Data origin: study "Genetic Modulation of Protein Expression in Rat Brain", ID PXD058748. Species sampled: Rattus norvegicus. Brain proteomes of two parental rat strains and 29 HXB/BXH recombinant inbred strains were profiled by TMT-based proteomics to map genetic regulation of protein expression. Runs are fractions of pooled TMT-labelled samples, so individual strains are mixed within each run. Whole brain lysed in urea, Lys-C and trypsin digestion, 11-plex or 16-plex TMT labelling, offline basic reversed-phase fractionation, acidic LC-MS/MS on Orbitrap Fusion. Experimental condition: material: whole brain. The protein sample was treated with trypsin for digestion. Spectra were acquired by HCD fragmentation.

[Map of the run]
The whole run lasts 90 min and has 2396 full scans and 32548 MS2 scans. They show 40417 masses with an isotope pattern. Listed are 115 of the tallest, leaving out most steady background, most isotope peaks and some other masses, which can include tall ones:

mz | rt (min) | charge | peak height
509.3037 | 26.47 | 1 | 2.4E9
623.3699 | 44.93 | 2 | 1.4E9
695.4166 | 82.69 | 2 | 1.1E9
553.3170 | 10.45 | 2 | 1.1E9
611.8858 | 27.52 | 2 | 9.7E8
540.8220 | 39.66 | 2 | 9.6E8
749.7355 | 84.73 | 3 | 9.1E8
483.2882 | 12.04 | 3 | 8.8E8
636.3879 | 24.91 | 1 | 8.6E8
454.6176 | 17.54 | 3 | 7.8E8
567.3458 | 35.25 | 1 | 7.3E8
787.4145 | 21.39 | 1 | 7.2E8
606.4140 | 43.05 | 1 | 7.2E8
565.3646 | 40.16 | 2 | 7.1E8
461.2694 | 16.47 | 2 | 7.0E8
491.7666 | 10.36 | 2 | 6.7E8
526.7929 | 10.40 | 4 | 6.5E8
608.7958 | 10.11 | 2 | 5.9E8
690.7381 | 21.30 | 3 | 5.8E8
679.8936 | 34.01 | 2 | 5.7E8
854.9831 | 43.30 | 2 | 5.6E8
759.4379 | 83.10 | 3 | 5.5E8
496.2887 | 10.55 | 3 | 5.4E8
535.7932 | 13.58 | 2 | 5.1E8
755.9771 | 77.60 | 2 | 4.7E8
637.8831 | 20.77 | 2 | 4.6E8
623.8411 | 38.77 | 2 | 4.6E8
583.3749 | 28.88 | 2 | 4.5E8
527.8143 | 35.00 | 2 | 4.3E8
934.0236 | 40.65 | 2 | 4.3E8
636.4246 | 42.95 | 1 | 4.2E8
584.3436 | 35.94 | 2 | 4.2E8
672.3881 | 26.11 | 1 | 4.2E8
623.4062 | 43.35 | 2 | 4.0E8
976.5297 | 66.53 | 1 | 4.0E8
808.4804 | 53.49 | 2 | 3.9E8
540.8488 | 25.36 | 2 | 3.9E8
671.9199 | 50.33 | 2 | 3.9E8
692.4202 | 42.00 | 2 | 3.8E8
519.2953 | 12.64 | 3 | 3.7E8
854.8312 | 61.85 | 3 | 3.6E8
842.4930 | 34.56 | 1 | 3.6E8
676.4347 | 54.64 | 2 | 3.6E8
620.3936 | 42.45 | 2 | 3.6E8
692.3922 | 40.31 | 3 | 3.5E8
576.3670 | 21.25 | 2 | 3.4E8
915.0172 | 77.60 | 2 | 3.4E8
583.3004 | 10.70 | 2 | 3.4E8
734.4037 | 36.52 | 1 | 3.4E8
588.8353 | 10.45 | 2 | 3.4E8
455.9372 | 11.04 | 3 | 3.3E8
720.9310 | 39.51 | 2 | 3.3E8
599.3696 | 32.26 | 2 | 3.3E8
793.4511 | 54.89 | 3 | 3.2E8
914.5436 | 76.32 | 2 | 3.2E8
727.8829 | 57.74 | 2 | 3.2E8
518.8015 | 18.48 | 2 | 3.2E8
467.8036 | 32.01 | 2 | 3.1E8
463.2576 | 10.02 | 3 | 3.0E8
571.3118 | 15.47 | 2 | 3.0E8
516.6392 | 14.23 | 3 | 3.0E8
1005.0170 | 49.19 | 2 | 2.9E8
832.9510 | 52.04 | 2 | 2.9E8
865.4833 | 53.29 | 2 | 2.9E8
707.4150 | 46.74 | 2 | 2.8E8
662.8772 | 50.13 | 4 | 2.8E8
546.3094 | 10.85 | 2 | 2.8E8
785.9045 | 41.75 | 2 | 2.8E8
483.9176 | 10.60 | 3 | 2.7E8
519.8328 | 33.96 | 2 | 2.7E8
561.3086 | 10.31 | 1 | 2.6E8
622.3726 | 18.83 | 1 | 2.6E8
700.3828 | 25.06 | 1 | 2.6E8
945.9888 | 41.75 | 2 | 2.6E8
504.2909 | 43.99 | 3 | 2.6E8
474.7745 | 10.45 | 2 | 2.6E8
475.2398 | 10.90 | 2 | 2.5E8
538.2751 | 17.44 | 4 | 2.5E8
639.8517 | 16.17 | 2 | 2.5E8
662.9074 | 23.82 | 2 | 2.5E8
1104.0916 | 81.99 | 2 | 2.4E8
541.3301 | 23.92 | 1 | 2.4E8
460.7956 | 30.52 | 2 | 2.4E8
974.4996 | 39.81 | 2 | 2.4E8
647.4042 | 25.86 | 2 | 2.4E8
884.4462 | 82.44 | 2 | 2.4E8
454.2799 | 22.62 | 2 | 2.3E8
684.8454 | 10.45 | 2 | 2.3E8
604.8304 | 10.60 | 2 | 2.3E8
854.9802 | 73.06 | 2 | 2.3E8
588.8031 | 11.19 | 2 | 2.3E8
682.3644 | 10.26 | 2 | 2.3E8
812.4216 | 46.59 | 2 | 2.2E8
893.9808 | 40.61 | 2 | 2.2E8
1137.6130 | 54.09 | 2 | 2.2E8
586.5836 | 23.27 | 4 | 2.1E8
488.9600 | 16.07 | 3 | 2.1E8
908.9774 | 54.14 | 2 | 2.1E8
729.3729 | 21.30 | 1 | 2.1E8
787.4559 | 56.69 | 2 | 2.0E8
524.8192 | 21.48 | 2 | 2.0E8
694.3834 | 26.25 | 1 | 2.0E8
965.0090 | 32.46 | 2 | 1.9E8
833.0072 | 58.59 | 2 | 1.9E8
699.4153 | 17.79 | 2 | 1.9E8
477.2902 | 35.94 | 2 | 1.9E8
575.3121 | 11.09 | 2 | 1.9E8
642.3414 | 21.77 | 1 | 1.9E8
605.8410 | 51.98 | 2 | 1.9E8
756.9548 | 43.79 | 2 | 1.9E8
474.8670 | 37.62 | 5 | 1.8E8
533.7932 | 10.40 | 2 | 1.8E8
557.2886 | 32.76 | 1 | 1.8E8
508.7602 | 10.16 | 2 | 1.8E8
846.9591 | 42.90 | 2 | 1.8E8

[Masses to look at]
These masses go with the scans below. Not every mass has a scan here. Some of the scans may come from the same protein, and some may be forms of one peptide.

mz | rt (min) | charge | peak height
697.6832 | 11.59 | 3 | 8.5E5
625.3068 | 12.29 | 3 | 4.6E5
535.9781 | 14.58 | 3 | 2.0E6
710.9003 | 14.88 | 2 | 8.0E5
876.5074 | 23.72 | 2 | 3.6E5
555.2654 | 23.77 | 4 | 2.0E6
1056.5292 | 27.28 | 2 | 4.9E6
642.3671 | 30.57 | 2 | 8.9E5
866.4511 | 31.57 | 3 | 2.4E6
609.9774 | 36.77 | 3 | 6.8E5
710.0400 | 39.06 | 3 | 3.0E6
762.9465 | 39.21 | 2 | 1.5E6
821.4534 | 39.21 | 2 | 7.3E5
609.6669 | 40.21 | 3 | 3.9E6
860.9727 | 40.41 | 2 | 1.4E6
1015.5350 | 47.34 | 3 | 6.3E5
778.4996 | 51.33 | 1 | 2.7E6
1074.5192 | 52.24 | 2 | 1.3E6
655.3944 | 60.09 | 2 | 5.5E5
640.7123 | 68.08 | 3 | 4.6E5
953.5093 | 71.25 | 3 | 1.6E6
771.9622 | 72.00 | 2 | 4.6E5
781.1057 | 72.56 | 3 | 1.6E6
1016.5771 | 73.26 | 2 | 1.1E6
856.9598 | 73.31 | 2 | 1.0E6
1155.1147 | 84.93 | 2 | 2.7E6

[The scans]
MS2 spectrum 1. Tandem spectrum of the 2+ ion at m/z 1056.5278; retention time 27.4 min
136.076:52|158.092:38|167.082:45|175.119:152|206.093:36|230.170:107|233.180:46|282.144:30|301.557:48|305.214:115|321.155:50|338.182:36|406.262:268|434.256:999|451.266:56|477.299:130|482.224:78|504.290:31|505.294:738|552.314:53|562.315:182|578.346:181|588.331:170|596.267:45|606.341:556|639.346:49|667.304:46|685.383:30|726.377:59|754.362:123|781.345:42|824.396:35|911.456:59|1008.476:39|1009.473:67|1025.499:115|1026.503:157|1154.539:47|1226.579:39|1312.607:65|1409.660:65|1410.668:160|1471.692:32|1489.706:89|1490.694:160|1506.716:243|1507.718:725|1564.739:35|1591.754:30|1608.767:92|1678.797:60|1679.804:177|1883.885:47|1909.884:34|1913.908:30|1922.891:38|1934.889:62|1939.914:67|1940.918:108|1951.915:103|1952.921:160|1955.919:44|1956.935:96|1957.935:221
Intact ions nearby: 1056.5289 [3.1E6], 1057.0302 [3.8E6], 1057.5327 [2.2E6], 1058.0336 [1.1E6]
Suggested sequence: [+304.2071]-EATPPSAENANSSTLYR
Match confidence: 0.99
Annotated peaks:
m/z 136.076: Y immonium
m/z 158.092: y1-17
m/z 175.119: y1
m/z 282.144: internal PPS
m/z 305.214: tag ion
m/z 321.155: y2-17
m/z 338.182: y2
m/z 406.262: a1
m/z 434.256: b1
m/z 451.266: y3
m/z 477.299: a2
m/z 482.224: internal PPSAE
m/z 505.294: b2
m/z 552.314: y4
m/z 578.346: a3
m/z 588.331: b3-18
m/z 596.267: internal PPSAEN
m/z 606.341: b3
m/z 639.346: y5
m/z 685.383: b4-18
m/z 726.377: y6
m/z 911.456: y8
m/z 1008.476: y9-17
m/z 1025.499: y9
m/z 1154.539: y10
m/z 1312.607: y12
m/z 1409.660: y13
m/z 1506.716: y14
m/z 1678.797: y16

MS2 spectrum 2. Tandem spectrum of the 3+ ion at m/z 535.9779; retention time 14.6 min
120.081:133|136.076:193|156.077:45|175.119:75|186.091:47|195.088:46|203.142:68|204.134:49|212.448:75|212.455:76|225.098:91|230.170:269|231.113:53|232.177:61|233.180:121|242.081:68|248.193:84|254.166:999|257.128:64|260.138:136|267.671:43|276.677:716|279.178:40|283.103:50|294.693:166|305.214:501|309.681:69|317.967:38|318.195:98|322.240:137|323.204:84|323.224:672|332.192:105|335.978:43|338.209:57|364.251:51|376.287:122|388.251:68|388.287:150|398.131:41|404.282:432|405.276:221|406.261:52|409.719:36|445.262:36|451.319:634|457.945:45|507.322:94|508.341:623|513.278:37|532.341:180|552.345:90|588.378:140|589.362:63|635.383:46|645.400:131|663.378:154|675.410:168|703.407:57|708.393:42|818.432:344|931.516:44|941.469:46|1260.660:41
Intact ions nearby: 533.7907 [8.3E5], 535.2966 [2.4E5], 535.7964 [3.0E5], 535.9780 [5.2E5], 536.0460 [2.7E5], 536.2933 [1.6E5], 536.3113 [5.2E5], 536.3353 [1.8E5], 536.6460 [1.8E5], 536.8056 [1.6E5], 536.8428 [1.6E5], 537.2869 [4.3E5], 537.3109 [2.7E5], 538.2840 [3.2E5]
Suggested sequence: [+304.2071]-VQGNDISHK[+304.2071]
Match confidence: 0.99
Annotated peaks:
m/z 294.693: y2^2+
m/z 305.214: tag ion
m/z 338.209: y3^2+
m/z 376.287: a1
m/z 404.282: b1
m/z 451.319: y1
m/z 532.341: b2
m/z 588.378: y2
m/z 589.362: b3
m/z 675.410: y3
m/z 703.407: b4
m/z 818.432: b5
m/z 931.516: b6

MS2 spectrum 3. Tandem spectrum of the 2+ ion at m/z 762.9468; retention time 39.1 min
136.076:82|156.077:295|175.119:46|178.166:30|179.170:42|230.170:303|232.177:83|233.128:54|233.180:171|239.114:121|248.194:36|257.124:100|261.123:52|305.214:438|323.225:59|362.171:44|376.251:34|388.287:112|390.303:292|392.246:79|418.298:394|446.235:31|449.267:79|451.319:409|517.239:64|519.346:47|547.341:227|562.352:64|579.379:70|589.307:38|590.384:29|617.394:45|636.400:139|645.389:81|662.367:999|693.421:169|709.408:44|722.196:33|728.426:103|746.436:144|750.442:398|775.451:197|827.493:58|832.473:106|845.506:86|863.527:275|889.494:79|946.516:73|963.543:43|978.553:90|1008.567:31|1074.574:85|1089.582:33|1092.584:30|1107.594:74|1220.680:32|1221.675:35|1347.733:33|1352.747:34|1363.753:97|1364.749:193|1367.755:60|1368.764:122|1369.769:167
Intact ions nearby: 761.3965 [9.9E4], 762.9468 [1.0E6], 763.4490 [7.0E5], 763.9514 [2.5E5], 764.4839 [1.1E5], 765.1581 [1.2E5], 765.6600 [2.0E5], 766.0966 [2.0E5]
Suggested sequence: [+304.2071]-IEEVGGGQK[+304.2071]
Match confidence: 0.70
Close rivals: another sequence or form [0.30]
Annotated peaks:
m/z 305.214: tag ion
m/z 390.303: a1
m/z 418.298: b1
m/z 451.319: y1
m/z 519.346: a2
m/z 547.341: b2
m/z 562.352: y2-17
m/z 579.379: y2
m/z 636.400: y3
m/z 693.421: y4
m/z 750.442: y5
m/z 775.451: b4
m/z 832.473: b5
m/z 889.494: b6
m/z 946.516: b7
m/z 978.553: y7
m/z 1074.574: b8
m/z 1089.582: y8-18
m/z 1107.594: y8

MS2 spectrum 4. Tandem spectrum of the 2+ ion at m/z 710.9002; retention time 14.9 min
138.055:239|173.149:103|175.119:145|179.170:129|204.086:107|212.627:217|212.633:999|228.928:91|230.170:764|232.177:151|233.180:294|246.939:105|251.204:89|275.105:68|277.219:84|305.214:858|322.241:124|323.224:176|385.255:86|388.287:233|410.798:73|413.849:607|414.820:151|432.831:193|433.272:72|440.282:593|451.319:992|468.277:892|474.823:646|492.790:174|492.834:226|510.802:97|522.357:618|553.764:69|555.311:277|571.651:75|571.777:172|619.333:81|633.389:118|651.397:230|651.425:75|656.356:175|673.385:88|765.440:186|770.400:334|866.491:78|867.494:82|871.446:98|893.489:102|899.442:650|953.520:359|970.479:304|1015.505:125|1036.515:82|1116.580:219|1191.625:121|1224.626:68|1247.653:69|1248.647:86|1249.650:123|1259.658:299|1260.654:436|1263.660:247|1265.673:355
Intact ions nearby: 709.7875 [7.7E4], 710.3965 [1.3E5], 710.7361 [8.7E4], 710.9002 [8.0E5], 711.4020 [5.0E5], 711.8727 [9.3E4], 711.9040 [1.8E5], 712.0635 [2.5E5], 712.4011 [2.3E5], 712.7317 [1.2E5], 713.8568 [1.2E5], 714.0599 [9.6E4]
Suggested sequence: [+304.2071]-YSTNEAK[+304.2071]
Match confidence: 0.99
Annotated peaks:
m/z 305.214: tag ion
m/z 440.282: a1
m/z 451.319: y1
m/z 468.277: b1
m/z 522.357: y2
m/z 555.311: b2
m/z 633.389: y3-18
m/z 651.397: y3
m/z 656.356: b3
m/z 765.440: y4
m/z 770.400: b4
m/z 866.491: y5
m/z 867.494: y5 13C
m/z 871.446: a5
m/z 899.442: b5
m/z 953.520: y6
m/z 970.479: b6

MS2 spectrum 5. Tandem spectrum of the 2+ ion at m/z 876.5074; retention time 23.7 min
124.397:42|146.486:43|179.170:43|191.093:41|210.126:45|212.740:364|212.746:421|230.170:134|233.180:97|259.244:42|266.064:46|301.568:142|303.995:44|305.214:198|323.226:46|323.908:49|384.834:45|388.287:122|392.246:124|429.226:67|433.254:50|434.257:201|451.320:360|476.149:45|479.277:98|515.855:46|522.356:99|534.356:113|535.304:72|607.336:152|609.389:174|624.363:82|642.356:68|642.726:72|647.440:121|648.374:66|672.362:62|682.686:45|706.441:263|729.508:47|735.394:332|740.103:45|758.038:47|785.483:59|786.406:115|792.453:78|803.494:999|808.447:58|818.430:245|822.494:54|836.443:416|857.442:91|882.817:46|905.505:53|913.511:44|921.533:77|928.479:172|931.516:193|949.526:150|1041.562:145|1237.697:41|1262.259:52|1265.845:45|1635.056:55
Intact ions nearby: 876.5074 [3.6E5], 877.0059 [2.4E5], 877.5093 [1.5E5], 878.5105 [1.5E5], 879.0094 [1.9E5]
Suggested sequence: [+304.2071]-ETHNAAIIM[+15.9949]K[+304.2071]
Match confidence: 0.90
Annotated peaks:
m/z 305.214: tag ion
m/z 429.226: b5^2+
m/z 434.257: b1
m/z 451.320: y1
m/z 534.356: y2-64
m/z 535.304: b2
m/z 647.440: y3-64
m/z 672.362: b3
m/z 786.406: b4
m/z 857.442: b5
m/z 928.479: b6
m/z 1041.562: b7

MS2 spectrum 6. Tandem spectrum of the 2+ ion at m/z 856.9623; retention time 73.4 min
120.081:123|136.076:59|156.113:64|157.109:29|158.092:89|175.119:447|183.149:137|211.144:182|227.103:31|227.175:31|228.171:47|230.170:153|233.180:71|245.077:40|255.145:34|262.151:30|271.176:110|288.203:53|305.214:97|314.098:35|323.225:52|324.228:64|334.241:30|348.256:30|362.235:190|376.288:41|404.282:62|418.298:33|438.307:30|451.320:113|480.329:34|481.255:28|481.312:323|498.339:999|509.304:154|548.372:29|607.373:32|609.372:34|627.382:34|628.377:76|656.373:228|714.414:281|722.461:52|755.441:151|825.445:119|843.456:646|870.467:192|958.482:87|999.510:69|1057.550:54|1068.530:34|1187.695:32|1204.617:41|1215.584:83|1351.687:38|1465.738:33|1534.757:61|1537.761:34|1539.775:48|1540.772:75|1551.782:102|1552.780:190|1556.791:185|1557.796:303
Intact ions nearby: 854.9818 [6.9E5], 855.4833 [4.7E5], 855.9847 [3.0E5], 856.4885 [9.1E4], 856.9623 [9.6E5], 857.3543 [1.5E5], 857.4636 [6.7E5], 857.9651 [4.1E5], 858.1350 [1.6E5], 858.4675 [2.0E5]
Suggested sequence: [+304.2071]-GFFVDESEPLLR
Match confidence: 0.99
Annotated peaks:
m/z 120.081: F immonium
m/z 157.109: y1-18
m/z 158.092: y1-17
m/z 175.119: y1
m/z 183.149: internal PL-28
m/z 211.144: internal PL
m/z 227.103: internal EP
m/z 227.175: internal LL
m/z 245.077: internal DE
m/z 271.176: y2-17
m/z 288.203: y2
m/z 305.214: tag ion
m/z 324.228: internal PLL
m/z 334.241: a1
m/z 362.235: b1
m/z 480.329: y4-18
m/z 481.312: a2
m/z 498.339: y4
m/z 509.304: b2
m/z 609.372: y5-18
m/z 627.382: y5
m/z 628.377: a3
m/z 656.373: b3
m/z 714.414: y6
m/z 755.441: b4
m/z 825.445: y7-18
m/z 843.456: y7
m/z 870.467: b5
m/z 958.482: y8
m/z 999.510: b6
m/z 1057.550: y9
m/z 1068.530: b7-18
m/z 1204.617: y10
m/z 1215.584: b8
m/z 1351.687: y11

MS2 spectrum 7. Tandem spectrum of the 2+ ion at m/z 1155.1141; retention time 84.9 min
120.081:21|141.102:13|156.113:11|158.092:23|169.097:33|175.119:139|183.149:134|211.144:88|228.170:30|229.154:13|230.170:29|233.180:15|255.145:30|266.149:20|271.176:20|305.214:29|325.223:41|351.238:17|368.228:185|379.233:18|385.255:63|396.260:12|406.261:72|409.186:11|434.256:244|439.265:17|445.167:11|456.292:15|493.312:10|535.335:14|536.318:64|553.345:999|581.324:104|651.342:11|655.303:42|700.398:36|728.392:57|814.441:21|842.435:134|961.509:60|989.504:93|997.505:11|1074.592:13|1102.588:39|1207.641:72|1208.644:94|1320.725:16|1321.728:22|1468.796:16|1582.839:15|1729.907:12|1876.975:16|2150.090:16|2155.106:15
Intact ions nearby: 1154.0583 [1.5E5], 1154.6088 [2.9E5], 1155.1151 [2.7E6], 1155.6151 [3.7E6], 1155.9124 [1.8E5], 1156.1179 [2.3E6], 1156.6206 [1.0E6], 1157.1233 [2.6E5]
Suggested sequence: [+304.2071]-EFFNFLPLSNQDPAPIR
Match confidence: 0.99
Annotated peaks:
m/z 120.081: F immonium
m/z 141.102: internal PA-28
m/z 158.092: y1-17
m/z 169.097: internal PA
m/z 175.119: y1
m/z 183.149: internal LP-28
m/z 211.144: internal LP
m/z 266.149: internal PAP
m/z 271.176: y2-17
m/z 305.214: tag ion
m/z 368.228: y3-17
m/z 379.233: internal PAPI
m/z 385.255: y3
m/z 406.261: a1
m/z 409.186: internal FFN
m/z 434.256: b1
m/z 439.265: y4-17
m/z 445.167: internal SNQD
m/z 456.292: y4
m/z 536.318: y5-17
m/z 553.345: y5
m/z 581.324: b2
m/z 651.342: y6-17
m/z 655.303: internal PLSNQD
m/z 700.398: a3
m/z 728.392: b3
m/z 814.441: a4
m/z 842.435: b4
m/z 961.509: a5
m/z 989.504: b5
m/z 997.505: y9
m/z 1074.592: a6
m/z 1102.588: b6
m/z 1207.641: y11
m/z 1208.644: y11 13C
m/z 1320.725: y12
m/z 1321.728: y12 13C

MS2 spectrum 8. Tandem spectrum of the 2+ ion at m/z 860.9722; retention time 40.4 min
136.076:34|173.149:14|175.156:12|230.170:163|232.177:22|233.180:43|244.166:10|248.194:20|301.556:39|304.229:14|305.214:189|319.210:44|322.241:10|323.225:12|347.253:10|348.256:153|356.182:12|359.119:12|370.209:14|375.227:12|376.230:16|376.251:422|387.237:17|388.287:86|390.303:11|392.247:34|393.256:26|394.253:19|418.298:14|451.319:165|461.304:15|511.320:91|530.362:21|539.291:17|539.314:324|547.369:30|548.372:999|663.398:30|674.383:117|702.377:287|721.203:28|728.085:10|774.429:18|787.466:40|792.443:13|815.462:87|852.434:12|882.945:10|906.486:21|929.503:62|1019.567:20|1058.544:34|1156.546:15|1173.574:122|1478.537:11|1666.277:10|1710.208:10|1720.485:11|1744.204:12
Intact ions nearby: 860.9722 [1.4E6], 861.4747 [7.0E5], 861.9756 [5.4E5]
Suggested sequence: [+304.2071]-AYYINEDPK[+304.2071]
Match confidence: 0.99
Annotated peaks:
m/z 136.076: Y immonium
m/z 305.214: tag ion
m/z 348.256: a1
m/z 359.119: internal NED
m/z 376.251: b1
m/z 451.319: y1
m/z 511.320: a2
m/z 530.362: y2-18
m/z 539.314: b2
m/z 548.372: y2
m/z 663.398: y3
m/z 674.383: a3
m/z 702.377: b3
m/z 774.429: y4-18
m/z 787.466: a4
m/z 792.443: y4
m/z 815.462: b4
m/z 906.486: y5
m/z 929.503: b5
m/z 1019.567: y6
m/z 1058.544: b6
m/z 1156.546: b7-17
m/z 1173.574: b7

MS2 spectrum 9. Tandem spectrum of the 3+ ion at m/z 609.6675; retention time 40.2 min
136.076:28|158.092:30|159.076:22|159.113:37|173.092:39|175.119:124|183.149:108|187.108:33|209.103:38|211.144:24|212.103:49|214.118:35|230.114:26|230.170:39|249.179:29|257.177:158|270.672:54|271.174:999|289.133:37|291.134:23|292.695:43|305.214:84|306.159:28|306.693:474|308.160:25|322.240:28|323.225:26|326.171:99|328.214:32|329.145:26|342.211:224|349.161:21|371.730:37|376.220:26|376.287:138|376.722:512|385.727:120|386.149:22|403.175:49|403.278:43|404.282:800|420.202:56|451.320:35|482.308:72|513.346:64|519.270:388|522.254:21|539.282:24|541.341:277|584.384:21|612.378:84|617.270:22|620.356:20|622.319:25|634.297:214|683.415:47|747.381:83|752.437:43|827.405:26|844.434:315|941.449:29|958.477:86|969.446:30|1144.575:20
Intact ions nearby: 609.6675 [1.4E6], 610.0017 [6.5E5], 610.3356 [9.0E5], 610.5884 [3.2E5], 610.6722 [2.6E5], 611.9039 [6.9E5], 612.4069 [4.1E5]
Suggested sequence: [+304.2071]-VHAASVNPIDVNMR
Match confidence: 0.99
Annotated peaks:
m/z 158.092: y1-17
m/z 159.076: internal AS
m/z 159.113: internal SV-28
m/z 175.119: y1
m/z 183.149: internal PI-28
m/z 187.108: internal SV
m/z 209.103: internal HA
m/z 211.144: internal PI
m/z 212.103: internal NP
m/z 214.118: internal VN
m/z 230.114: internal AAS
m/z 271.174: b2^2+
m/z 289.133: y2-17
m/z 305.214: tag ion
m/z 306.159: y2
m/z 306.693: b3^2+
m/z 326.171: internal PID
m/z 329.145: internal DVN
m/z 342.211: b4^2+
m/z 376.287: a1
m/z 376.722: b5-18^2+
m/z 385.727: b5^2+
m/z 403.175: y3-17
m/z 404.282: b1
m/z 420.202: y3
m/z 513.346: a2
m/z 519.270: y4
m/z 539.282: internal PIDVN
m/z 541.341: b2
m/z 584.384: a3
m/z 612.378: b3
m/z 617.270: y5-17
m/z 634.297: y5
m/z 683.415: b4
m/z 747.381: y6
m/z 752.437: b5-18
m/z 827.405: y7-17
m/z 844.434: y7
m/z 941.449: y8-17
m/z 958.477: y8
m/z 1144.575: y10

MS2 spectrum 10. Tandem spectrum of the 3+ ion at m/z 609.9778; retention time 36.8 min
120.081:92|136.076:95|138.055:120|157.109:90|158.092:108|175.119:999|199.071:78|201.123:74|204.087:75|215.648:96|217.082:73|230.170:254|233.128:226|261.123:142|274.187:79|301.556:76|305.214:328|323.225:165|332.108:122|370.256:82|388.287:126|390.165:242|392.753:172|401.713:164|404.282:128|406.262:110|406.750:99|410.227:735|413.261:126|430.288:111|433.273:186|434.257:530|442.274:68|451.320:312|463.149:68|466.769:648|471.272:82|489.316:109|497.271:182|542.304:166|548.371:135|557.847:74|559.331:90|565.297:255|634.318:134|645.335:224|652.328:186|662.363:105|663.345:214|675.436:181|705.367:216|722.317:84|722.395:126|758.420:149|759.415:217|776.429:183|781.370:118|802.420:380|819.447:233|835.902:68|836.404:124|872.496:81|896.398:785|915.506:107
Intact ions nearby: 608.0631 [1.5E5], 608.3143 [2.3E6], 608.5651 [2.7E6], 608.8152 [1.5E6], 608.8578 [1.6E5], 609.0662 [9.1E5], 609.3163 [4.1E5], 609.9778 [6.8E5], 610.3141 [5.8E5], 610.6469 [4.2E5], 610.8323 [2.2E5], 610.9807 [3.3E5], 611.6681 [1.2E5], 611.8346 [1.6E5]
Suggested sequence: [+304.2071]-EMSEDLPYEVRR
Match confidence: 0.99
Annotated peaks:
m/z 136.076: Y immonium
m/z 157.109: y1-18
m/z 158.092: y1-17
m/z 175.119: y1
m/z 199.071: internal SE-18
m/z 215.648: y3^2+
m/z 217.082: internal SE
m/z 233.128: internal PY-28
m/z 261.123: internal PY
m/z 305.214: tag ion
m/z 332.108: internal SED
m/z 390.165: internal PYE
m/z 401.713: y6-17^2+
m/z 406.262: a1
m/z 410.227: y6^2+
m/z 413.261: y3-17
m/z 430.288: y3
m/z 434.257: b1
m/z 463.149: internal MSED
m/z 466.769: y7^2+
m/z 542.304: y4-17
m/z 559.331: y4
m/z 565.297: b2
m/z 634.318: b3-18
m/z 645.335: internal PYEVR
m/z 652.328: b3
m/z 705.367: y5-17
m/z 722.395: y5
m/z 781.370: b4
m/z 802.420: y6-17
m/z 819.447: y6
m/z 896.398: b5
m/z 915.506: y7-17

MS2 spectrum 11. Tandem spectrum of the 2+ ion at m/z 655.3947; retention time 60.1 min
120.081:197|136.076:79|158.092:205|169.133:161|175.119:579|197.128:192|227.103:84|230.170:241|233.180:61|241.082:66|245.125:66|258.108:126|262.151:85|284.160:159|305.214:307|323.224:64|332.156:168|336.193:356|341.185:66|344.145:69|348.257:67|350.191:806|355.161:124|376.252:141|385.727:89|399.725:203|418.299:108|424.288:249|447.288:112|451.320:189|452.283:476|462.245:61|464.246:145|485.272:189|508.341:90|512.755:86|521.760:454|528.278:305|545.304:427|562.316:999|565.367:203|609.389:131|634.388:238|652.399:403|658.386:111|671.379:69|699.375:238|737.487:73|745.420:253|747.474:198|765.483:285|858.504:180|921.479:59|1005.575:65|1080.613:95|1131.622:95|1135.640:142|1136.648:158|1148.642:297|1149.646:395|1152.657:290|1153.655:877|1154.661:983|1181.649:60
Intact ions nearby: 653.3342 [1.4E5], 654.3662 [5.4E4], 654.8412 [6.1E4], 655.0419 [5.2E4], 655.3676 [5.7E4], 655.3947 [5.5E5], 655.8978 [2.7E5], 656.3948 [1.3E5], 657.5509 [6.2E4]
Suggested sequence: [+304.2071]-FISIPVSSR
Match confidence: 0.90
Annotated peaks:
m/z 120.081: F immonium
m/z 158.092: y1-17
m/z 175.119: y1
m/z 245.125: y2-17
m/z 262.151: y2
m/z 284.160: internal PVS
m/z 305.214: tag ion
m/z 332.156: y3-17
m/z 424.288: a1
m/z 452.283: b1
m/z 528.278: y5-17
m/z 545.304: y5
m/z 565.367: b2
m/z 634.388: b3-18
m/z 652.399: b3
m/z 658.386: y6
m/z 737.487: a4
m/z 745.420: y7
m/z 747.474: b4-18
m/z 765.483: b4
m/z 858.504: y8

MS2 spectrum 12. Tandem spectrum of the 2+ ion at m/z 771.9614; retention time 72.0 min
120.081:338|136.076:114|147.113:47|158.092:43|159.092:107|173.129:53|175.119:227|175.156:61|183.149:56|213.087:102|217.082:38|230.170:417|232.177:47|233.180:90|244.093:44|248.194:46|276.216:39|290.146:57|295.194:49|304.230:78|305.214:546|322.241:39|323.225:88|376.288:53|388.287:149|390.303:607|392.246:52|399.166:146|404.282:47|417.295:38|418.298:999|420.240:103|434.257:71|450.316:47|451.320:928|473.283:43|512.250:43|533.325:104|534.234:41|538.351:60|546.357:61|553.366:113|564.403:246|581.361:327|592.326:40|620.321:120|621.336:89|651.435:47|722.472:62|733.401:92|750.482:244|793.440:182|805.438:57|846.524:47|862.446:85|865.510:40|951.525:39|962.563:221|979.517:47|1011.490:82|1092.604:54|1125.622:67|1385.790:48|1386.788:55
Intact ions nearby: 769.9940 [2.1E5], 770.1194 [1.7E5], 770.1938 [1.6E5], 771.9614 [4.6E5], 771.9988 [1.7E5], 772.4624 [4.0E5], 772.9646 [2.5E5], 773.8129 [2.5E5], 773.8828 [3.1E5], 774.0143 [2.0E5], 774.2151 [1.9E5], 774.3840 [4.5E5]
Suggested sequence: [+304.2071]-IYPDWLK[+304.2071]
Match confidence: 0.90
Annotated peaks:
m/z 136.076: Y immonium
m/z 159.092: W immonium
m/z 213.087: internal PD
m/z 305.214: tag ion
m/z 390.303: a1
m/z 399.166: internal PDW
m/z 418.298: b1
m/z 451.320: y1
m/z 512.250: internal PDWL
m/z 553.366: a2
m/z 564.403: y2
m/z 581.361: b2
m/z 750.482: y3
m/z 793.440: b4
m/z 865.510: y4
m/z 951.525: a5
m/z 962.563: y5
m/z 979.517: b5
m/z 1092.604: b6
m/z 1125.622: y6

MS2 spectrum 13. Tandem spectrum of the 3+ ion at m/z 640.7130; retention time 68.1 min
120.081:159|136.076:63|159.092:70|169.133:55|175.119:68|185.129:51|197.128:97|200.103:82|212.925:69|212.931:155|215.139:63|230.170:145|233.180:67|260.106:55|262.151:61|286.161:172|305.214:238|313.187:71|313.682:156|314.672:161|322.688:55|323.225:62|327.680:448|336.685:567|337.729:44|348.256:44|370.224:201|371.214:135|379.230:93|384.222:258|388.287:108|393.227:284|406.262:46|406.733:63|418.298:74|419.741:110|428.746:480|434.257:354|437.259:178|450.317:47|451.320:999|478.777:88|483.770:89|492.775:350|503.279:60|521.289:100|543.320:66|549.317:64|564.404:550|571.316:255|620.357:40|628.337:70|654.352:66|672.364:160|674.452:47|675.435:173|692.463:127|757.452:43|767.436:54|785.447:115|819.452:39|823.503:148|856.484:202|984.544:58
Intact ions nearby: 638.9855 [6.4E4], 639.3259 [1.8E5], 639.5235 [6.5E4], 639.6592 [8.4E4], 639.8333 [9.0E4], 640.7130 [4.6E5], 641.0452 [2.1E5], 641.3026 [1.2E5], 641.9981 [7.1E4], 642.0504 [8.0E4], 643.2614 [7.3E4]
Suggested sequence: [+304.2071]-EHTLAQLMQLK[+304.2071]
Match confidence: 0.99
Annotated peaks:
m/z 185.129: internal LA
m/z 197.128: internal TL-18
m/z 200.103: internal AQ
m/z 215.139: internal TL
m/z 260.106: internal MQ
m/z 286.161: b2^2+
m/z 305.214: tag ion
m/z 313.187: internal LAQ
m/z 327.680: b3-18^2+
m/z 336.685: b3^2+
m/z 384.222: b4-18^2+
m/z 393.227: b4^2+
m/z 406.262: a1
m/z 419.741: b5-18^2+
m/z 428.746: b5^2+
m/z 434.257: b1
m/z 451.320: y1
m/z 483.770: b6-18^2+
m/z 492.775: b6^2+
m/z 543.320: a2
m/z 549.317: b7^2+
m/z 564.404: y2
m/z 571.316: b2
m/z 654.352: b3-18
m/z 672.364: b3
m/z 674.452: y3-18
m/z 675.435: y3-17
m/z 692.463: y3
m/z 757.452: a4
m/z 767.436: b4-18
m/z 785.447: b4
m/z 823.503: y4
m/z 856.484: b5
m/z 984.544: b6

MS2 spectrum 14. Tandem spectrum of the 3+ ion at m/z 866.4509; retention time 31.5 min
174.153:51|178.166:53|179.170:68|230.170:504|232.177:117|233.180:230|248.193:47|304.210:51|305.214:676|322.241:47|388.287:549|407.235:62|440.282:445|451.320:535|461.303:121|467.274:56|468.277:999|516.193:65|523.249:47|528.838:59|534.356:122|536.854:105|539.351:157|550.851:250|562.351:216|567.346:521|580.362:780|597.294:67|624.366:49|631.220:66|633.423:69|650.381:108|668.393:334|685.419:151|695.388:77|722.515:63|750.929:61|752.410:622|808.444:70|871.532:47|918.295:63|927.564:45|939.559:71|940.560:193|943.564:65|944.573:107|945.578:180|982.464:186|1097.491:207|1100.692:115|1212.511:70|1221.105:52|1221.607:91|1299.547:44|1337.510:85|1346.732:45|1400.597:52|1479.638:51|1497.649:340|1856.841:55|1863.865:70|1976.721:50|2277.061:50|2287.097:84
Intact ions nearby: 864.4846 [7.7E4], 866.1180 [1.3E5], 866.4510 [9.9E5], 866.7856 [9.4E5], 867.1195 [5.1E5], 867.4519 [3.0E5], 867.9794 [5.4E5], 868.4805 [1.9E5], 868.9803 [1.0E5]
Suggested sequence: [+304.2071]-YVTK[+304.2071]PTSDDDDGDEK[+304.2071]
Match confidence: 0.99
Annotated peaks:
m/z 305.214: tag ion
m/z 440.282: a1
m/z 451.320: y1
m/z 468.277: b1
m/z 516.193: internal PTSDD
m/z 534.356: internal TK[+304.2071]
m/z 539.351: a2
m/z 550.851: b4^2+
m/z 562.351: y2-18
m/z 567.346: b2
m/z 580.362: y2
m/z 631.220: internal PTSDDD
m/z 633.423: internal VTK[+304.2071]
m/z 650.381: b3-18
m/z 668.393: b3
m/z 695.388: y3
m/z 750.929: b8^2+
m/z 752.410: y4
m/z 808.444: b9^2+
m/z 982.464: y6
m/z 1097.491: y7
m/z 1100.692: b4
m/z 1212.511: y8
m/z 1299.547: y9
m/z 1400.597: y10
m/z 1479.638: y11-18
m/z 1497.649: y11

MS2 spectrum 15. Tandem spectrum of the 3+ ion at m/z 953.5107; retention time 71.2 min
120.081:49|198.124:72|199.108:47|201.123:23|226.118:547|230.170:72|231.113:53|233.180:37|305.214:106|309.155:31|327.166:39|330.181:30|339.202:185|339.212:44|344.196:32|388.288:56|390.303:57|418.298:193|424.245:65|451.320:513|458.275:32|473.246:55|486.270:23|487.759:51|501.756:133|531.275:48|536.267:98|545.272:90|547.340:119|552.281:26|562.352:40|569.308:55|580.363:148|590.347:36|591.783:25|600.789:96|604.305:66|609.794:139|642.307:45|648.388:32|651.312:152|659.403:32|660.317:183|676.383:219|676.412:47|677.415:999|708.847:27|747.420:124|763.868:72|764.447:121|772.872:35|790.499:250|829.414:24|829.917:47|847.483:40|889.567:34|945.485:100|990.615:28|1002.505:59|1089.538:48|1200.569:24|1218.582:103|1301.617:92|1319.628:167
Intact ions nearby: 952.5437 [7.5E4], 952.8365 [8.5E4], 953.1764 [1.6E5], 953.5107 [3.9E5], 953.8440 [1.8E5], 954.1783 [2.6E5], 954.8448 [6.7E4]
Suggested sequence: [+304.2071]-IEEAM[+15.9949]DGSETPQLFTVLPEK[+304.2071]
Match confidence: 0.90
Annotated peaks:
m/z 120.081: F immonium
m/z 198.124: internal PQ-28
m/z 199.108: internal TP
m/z 201.123: internal TV
m/z 226.118: internal PQ
m/z 305.214: tag ion
m/z 309.155: internal TPQ-18
m/z 327.166: internal TPQ
m/z 339.202: internal PQL
m/z 339.212: y3^2+
m/z 390.303: a1
m/z 418.298: b1
m/z 451.320: y1
m/z 486.270: internal PQLF
m/z 547.340: b2
m/z 562.352: y2-18
m/z 580.363: y2
m/z 648.388: a3
m/z 659.403: y3-18
m/z 676.383: b3
m/z 677.415: y3
m/z 747.420: b4
m/z 790.499: y4
m/z 889.567: y5
m/z 945.485: b6-64
m/z 990.615: y6
m/z 1002.505: b7-64
m/z 1089.538: b8-64
m/z 1218.582: b9-64
m/z 1319.628: b10-64

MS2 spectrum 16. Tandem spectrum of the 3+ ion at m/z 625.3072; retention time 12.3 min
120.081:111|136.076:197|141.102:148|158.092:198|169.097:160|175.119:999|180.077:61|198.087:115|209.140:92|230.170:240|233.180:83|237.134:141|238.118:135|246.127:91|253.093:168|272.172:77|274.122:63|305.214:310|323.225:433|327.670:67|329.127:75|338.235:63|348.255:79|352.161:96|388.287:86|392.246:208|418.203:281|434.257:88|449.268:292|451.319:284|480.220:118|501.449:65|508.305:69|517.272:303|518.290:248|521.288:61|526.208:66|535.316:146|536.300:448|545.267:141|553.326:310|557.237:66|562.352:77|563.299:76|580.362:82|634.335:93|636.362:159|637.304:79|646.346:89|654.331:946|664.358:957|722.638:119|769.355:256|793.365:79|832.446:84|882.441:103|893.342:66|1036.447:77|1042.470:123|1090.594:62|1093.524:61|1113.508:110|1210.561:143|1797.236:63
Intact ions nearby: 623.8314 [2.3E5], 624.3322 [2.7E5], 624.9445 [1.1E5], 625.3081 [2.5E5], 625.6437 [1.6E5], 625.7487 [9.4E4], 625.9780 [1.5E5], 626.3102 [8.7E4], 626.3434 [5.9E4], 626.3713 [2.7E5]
Suggested sequence: [+304.2071]-SGSQPAC[+57.0215]LDHVQDR
Match confidence: 0.99
Annotated peaks:
m/z 141.102: internal PA-28
m/z 158.092: y1-17
m/z 169.097: internal PA
m/z 175.119: y1
m/z 209.140: internal HV-28
m/z 237.134: internal HV
m/z 246.127: internal C[+57.0215]L-28
m/z 253.093: internal DH
m/z 274.122: internal C[+57.0215]L
m/z 305.214: tag ion
m/z 327.670: y5^2+
m/z 329.127: internal PAC[+57.0215]
m/z 352.161: internal DHV
m/z 392.246: b1
m/z 418.203: y3
m/z 449.268: b2
m/z 480.220: internal DHVQ
m/z 508.305: a3
m/z 517.272: y4
m/z 518.290: b3-18
m/z 526.208: internal C[+57.0215]LDH
m/z 536.300: b3
m/z 557.237: internal PAC[+57.0215]LD
m/z 636.362: a4
m/z 637.304: y5-17
m/z 646.346: b4-18
m/z 654.331: y5
m/z 664.358: b4
m/z 769.355: y6
m/z 832.446: b6
m/z 882.441: y7
m/z 1042.470: y8
m/z 1113.508: y9
m/z 1210.561: y10

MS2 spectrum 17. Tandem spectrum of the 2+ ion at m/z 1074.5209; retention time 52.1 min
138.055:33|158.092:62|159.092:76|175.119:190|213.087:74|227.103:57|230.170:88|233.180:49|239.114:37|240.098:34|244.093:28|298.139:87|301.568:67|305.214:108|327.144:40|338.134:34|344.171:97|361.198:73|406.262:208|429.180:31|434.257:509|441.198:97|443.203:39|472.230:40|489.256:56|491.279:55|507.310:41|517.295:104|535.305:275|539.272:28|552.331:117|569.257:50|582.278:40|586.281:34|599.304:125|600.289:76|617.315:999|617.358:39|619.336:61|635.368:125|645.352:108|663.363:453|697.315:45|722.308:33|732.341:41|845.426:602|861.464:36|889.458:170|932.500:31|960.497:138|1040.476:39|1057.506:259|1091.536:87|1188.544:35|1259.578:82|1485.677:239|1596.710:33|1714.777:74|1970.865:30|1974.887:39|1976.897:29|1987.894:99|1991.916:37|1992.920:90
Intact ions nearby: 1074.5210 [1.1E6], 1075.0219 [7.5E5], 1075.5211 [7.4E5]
Suggested sequence: [+304.2071]-ETQPEAMPDLDQQWR
Match confidence: 0.99
Annotated peaks:
m/z 158.092: y1-17
m/z 159.092: W immonium
m/z 175.119: y1
m/z 213.087: internal PD
m/z 227.103: internal PE
m/z 244.093: internal DQ
m/z 298.139: internal PEA
m/z 305.214: tag ion
m/z 344.171: y2-17
m/z 361.198: y2
m/z 406.262: a1
m/z 429.180: internal PEAM
m/z 434.257: b1
m/z 441.198: internal PDLD
m/z 443.203: internal QQW
m/z 472.230: y3-17
m/z 489.256: y3
m/z 507.310: a2
m/z 517.295: b2-18
m/z 535.305: b2
m/z 569.257: internal PDLDQ
m/z 599.304: y4-18
m/z 600.289: y4-17
m/z 617.315: y4
m/z 635.368: a3
m/z 645.352: b3-18
m/z 663.363: b3
m/z 697.315: internal PDLDQQ
m/z 732.341: y5
m/z 845.426: y6
m/z 861.464: a5
m/z 889.458: b5
m/z 932.500: a6
m/z 960.497: b6
m/z 1040.476: y8-17
m/z 1057.506: y8
m/z 1091.536: b7
m/z 1188.544: y9
m/z 1259.578: y10
m/z 1485.677: y12
m/z 1596.710: y13-17
m/z 1714.777: y14

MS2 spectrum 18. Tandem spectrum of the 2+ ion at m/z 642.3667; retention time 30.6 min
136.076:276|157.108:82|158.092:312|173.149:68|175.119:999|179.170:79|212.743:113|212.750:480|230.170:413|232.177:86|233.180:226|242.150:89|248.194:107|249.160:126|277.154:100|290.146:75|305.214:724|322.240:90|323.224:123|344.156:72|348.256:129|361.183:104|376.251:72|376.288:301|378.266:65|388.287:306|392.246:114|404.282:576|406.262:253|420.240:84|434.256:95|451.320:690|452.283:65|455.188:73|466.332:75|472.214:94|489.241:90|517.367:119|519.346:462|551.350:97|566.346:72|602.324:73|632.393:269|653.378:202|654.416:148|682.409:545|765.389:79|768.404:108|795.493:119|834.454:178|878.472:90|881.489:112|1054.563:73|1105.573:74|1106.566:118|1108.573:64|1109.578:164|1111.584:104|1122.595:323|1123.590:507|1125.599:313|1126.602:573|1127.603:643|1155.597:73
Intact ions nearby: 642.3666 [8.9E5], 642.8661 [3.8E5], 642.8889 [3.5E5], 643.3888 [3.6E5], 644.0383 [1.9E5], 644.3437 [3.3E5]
Suggested sequence: [+304.2071]-TLYIQGER
Match confidence: 0.99
Annotated peaks:
m/z 136.076: Y immonium
m/z 157.108: y1-18
m/z 158.092: y1-17
m/z 175.119: y1
m/z 305.214: tag ion
m/z 344.156: y3-17
m/z 361.183: y3
m/z 378.266: a1
m/z 406.262: b1
m/z 472.214: y4-17
m/z 489.241: y4
m/z 519.346: b2
m/z 602.324: y5
m/z 654.416: a3
m/z 682.409: b3
m/z 765.389: y6
m/z 795.493: b4
m/z 878.472: y7

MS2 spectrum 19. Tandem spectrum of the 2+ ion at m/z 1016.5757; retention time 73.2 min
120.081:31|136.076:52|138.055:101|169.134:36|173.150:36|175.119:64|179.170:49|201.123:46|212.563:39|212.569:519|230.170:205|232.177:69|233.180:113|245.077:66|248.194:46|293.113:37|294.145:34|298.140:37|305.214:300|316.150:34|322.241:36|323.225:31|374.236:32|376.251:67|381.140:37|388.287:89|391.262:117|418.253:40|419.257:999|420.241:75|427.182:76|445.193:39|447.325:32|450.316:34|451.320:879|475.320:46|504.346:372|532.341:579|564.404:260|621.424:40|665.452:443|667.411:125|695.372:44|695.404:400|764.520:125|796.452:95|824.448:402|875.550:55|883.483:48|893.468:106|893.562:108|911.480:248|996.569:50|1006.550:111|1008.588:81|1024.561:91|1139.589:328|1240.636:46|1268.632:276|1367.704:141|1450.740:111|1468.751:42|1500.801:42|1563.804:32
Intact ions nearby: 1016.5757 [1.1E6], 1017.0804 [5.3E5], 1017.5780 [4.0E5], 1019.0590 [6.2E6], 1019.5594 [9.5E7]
Suggested sequence: [+304.2071]-NIYESLDEVTIK[+304.2071]
Match confidence: 0.99
Annotated peaks:
m/z 136.076: Y immonium
m/z 201.123: internal SL
m/z 245.077: internal DE
m/z 293.113: internal YE
m/z 298.140: internal SLD-18
m/z 305.214: tag ion
m/z 316.150: internal SLD
m/z 391.262: a1
m/z 419.257: b1
m/z 445.193: internal ESLD
m/z 451.320: y1
m/z 504.346: a2
m/z 532.341: b2
m/z 564.404: y2
m/z 665.452: y3
m/z 667.411: a3
m/z 695.404: b3
m/z 764.520: y4
m/z 796.452: a4
m/z 824.448: b4
m/z 875.550: y5-18
m/z 883.483: a5
m/z 893.468: b5-18
m/z 893.562: y5
m/z 911.480: b5
m/z 996.569: a6
m/z 1006.550: b6-18
m/z 1008.588: y6
m/z 1024.561: b6
m/z 1139.589: b7
m/z 1240.636: a8
m/z 1268.632: b8
m/z 1367.704: b9
m/z 1450.740: b10-18
m/z 1468.751: b10
m/z 1500.801: y10

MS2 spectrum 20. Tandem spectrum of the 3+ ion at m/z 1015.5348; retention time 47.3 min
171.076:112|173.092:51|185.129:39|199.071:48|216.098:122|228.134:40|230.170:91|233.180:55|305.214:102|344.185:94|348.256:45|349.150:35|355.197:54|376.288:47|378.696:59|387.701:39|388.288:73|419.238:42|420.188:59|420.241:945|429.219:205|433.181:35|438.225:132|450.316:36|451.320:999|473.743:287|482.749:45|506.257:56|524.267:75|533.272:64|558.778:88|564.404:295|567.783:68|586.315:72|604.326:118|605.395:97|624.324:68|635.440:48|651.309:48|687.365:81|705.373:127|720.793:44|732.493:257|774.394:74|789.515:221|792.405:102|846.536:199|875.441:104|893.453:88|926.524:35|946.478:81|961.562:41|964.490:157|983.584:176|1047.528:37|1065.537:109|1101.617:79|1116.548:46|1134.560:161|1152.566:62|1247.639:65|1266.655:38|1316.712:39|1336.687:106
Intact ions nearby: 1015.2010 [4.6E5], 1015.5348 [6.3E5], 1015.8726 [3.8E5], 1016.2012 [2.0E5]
Suggested sequence: [+304.2071]-DPSTSTATSLAINTSQGM[+15.9949]DGGPAIK[+304.2071]
Match confidence: 0.90
Annotated peaks:
m/z 173.092: internal TA
m/z 185.129: internal LA
m/z 216.098: internal NT
m/z 228.134: internal IN
m/z 305.214: tag ion
m/z 420.241: b1
m/z 451.320: y1
m/z 564.404: y2
m/z 586.315: b3-18
m/z 604.326: b3
m/z 635.440: y3
m/z 687.365: b4-18
m/z 705.373: b4
m/z 732.493: y4
m/z 774.394: b5-18
m/z 789.515: y5
m/z 792.405: b5
m/z 846.536: y6
m/z 875.441: b6-18
m/z 893.453: b6
m/z 946.478: b7-18
m/z 961.562: y7
m/z 964.490: b7
m/z 1047.528: b8-18
m/z 1065.537: b8
m/z 1101.617: y9-64
m/z 1134.560: b9-18
m/z 1152.566: b9
m/z 1247.639: b10-18
m/z 1316.712: y11-64
m/z 1336.687: b11

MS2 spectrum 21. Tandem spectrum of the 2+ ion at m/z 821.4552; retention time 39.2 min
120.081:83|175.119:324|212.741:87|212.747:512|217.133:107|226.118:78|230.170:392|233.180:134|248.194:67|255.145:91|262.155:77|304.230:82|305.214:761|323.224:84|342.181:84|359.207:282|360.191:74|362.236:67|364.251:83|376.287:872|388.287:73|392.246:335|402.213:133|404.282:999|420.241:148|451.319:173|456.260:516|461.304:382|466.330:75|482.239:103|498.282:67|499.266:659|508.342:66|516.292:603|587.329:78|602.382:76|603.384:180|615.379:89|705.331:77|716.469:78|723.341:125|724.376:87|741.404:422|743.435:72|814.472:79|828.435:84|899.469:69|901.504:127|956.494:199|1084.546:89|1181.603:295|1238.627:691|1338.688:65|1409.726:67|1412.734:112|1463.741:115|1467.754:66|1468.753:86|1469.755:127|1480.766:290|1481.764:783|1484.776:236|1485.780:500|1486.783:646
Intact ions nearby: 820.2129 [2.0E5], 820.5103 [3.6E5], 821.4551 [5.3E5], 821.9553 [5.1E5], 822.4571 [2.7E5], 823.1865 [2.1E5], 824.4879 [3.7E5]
Suggested sequence: [+304.2071]-VGPGAGASPGAPPFR
Match confidence: 0.99
Annotated peaks:
m/z 120.081: F immonium
m/z 175.119: y1
m/z 226.118: internal PGA
m/z 305.214: tag ion
m/z 342.181: internal PPF
m/z 376.287: a1
m/z 402.213: y3-17
m/z 404.282: b1
m/z 461.304: b2
m/z 498.282: y4-18
m/z 499.266: y4-17
m/z 516.292: y4
m/z 587.329: y5
m/z 615.379: b4
m/z 724.376: y7-17
m/z 741.404: y7
m/z 743.435: b6
m/z 814.472: b7
m/z 828.435: y8
m/z 899.469: y9
m/z 901.504: b8
m/z 956.494: y10
m/z 1084.546: y12
m/z 1181.603: y13
m/z 1238.627: y14

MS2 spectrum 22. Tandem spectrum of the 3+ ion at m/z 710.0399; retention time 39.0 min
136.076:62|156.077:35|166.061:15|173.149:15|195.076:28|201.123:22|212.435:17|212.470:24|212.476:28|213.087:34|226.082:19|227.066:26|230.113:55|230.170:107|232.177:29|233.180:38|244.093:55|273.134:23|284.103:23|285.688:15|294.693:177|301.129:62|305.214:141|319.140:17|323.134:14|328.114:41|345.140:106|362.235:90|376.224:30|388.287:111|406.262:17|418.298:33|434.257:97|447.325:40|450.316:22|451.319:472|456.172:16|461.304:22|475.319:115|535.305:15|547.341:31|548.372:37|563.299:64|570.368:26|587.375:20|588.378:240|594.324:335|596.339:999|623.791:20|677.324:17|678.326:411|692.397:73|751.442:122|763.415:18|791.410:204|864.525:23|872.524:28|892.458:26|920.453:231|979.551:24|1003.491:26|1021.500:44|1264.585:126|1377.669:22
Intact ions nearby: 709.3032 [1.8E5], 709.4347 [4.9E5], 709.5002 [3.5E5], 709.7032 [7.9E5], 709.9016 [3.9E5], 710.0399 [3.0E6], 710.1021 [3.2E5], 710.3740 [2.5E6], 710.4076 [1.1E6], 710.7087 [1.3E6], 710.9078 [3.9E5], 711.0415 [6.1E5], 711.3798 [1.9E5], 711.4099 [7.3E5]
Suggested sequence: [+304.2071]-EEDLETQDIYHK[+304.2071]
Match confidence: 0.99
Annotated peaks:
m/z 136.076: Y immonium
m/z 230.113: internal TQ
m/z 244.093: internal QD
m/z 273.134: internal YH-28
m/z 294.693: y2^2+
m/z 301.129: internal YH
m/z 305.214: tag ion
m/z 345.140: internal TQD
m/z 376.224: y3^2+
m/z 406.262: a1
m/z 434.257: b1
m/z 451.319: y1
m/z 535.305: a2
m/z 563.299: b2
m/z 570.368: y2-18
m/z 588.378: y2
m/z 678.326: b3
m/z 751.442: y3
m/z 763.415: a4
m/z 791.410: b4
m/z 864.525: y4
m/z 892.458: a5
m/z 920.453: b5
m/z 979.551: y5
m/z 1003.491: b6-18
m/z 1021.500: b6
m/z 1264.585: b8
m/z 1377.669: b9

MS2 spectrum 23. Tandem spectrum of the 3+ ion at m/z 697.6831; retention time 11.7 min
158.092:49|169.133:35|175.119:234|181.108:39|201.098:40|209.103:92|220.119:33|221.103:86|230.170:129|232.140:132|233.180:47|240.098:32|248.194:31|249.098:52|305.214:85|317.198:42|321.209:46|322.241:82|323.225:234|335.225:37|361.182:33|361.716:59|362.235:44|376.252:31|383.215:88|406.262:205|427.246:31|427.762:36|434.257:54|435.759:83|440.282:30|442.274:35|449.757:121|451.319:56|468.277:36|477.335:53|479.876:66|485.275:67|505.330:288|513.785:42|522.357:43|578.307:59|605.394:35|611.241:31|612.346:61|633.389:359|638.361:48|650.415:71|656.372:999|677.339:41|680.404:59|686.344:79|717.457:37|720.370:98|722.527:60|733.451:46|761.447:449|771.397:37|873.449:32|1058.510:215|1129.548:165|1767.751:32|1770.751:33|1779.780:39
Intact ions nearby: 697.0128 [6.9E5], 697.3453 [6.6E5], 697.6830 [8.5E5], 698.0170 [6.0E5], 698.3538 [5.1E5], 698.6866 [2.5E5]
Suggested sequence: [+304.2071]-TVQQHAGETDPVTTM[+15.9949]R
Match confidence: 0.99
Annotated peaks:
m/z 158.092: y1-17
m/z 175.119: y1
m/z 305.214: tag ion
m/z 406.262: b1
m/z 449.757: b5^2+
m/z 477.335: a2
m/z 485.275: b6^2+
m/z 505.330: b2
m/z 513.785: b7^2+
m/z 578.307: b8^2+
m/z 605.394: a3
m/z 633.389: b3
m/z 656.372: y6-64
m/z 677.339: b10-18^2+
m/z 686.344: b10^2+
m/z 720.370: y6
m/z 733.451: a4
m/z 761.447: b4
m/z 771.397: y7-64
m/z 1058.510: y10-64
m/z 1129.548: y11-64

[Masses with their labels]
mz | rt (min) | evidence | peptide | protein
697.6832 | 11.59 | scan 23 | [+304.2071]-TVQQHAGETDPVTTM[+15.9949]R | Hagh
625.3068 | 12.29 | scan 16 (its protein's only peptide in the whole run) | [+304.2071]-SGSQPAC[+57.0215]LDHVQDR | Bcar3 (rests on one peptide)
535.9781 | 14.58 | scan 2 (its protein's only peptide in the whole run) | [+304.2071]-VQGNDISHK[+304.2071] | Vstm2a (rests on one peptide)
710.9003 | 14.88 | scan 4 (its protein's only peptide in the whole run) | [+304.2071]-YSTNEAK[+304.2071] | Clcn3 (rests on one peptide)
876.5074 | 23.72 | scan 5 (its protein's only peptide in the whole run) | [+304.2071]-ETHNAAIIM[+15.9949]K[+304.2071] | Gmfb (rests on one peptide)
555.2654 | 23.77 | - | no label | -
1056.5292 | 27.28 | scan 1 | [+304.2071]-EATPPSAENANSSTLYR | Pak3
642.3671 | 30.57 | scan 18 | [+304.2071]-TLYIQGER | Arap1
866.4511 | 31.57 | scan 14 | [+304.2071]-YVTK[+304.2071]PTSDDDDGDEK[+304.2071] | Usp11
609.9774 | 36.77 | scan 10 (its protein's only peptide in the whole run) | [+304.2071]-EMSEDLPYEVRR | Aspa (rests on one peptide)
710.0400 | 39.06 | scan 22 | [+304.2071]-EEDLETQDIYHK[+304.2071] | Prex2
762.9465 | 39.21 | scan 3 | [+304.2071]-IEEVGGGQK[+304.2071] (uncertain) | -
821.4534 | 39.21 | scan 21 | [+304.2071]-VGPGAGASPGAPPFR | Gemin5
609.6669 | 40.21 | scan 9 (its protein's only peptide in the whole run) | [+304.2071]-VHAASVNPIDVNMR | Rtn4ip1 (rests on one peptide)
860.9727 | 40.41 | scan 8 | [+304.2071]-AYYINEDPK[+304.2071] | Dgkq
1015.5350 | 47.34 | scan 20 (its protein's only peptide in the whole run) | [+304.2071]-DPSTSTATSLAINTSQGM[+15.9949]DGGPAIK[+304.2071] | Zfyve9 (rests on one peptide)
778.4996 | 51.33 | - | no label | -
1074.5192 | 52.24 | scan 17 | [+304.2071]-ETQPEAMPDLDQQWR | Usp11
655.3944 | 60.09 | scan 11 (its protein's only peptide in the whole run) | [+304.2071]-FISIPVSSR | Mfsd4a (rests on one peptide)
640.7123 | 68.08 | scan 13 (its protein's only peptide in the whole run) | [+304.2071]-EHTLAQLMQLK[+304.2071] | Plekha5 (rests on one peptide)
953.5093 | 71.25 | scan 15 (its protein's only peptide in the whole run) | [+304.2071]-IEEAM[+15.9949]DGSETPQLFTVLPEK[+304.2071] | Sf3b2 (rests on one peptide)
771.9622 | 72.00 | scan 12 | [+304.2071]-IYPDWLK[+304.2071] | Dgkq
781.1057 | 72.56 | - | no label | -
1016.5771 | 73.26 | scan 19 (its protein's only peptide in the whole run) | [+304.2071]-NIYESLDEVTIK[+304.2071] | Usp34 (rests on one peptide)
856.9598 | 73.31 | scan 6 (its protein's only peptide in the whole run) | [+304.2071]-GFFVDESEPLLR | Tnfrsf21 (rests on one peptide)
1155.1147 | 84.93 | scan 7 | [+304.2071]-EFFNFLPLSNQDPAPIR | a variant or close relative of Pccb

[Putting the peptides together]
- Scans 8 and 12: 2 peptides of Diacylglycerol kinase theta (Dgkq, D3ZEY4). These scans cover residues 331-339 and 396-402 of its 937 residues.
- Scans 14 and 17: 2 peptides of Ubiquitin carboxyl-terminal hydrolase 11 (Usp11, Q5D006). These scans cover residues 21-35 and 590-604 of its 921 residues.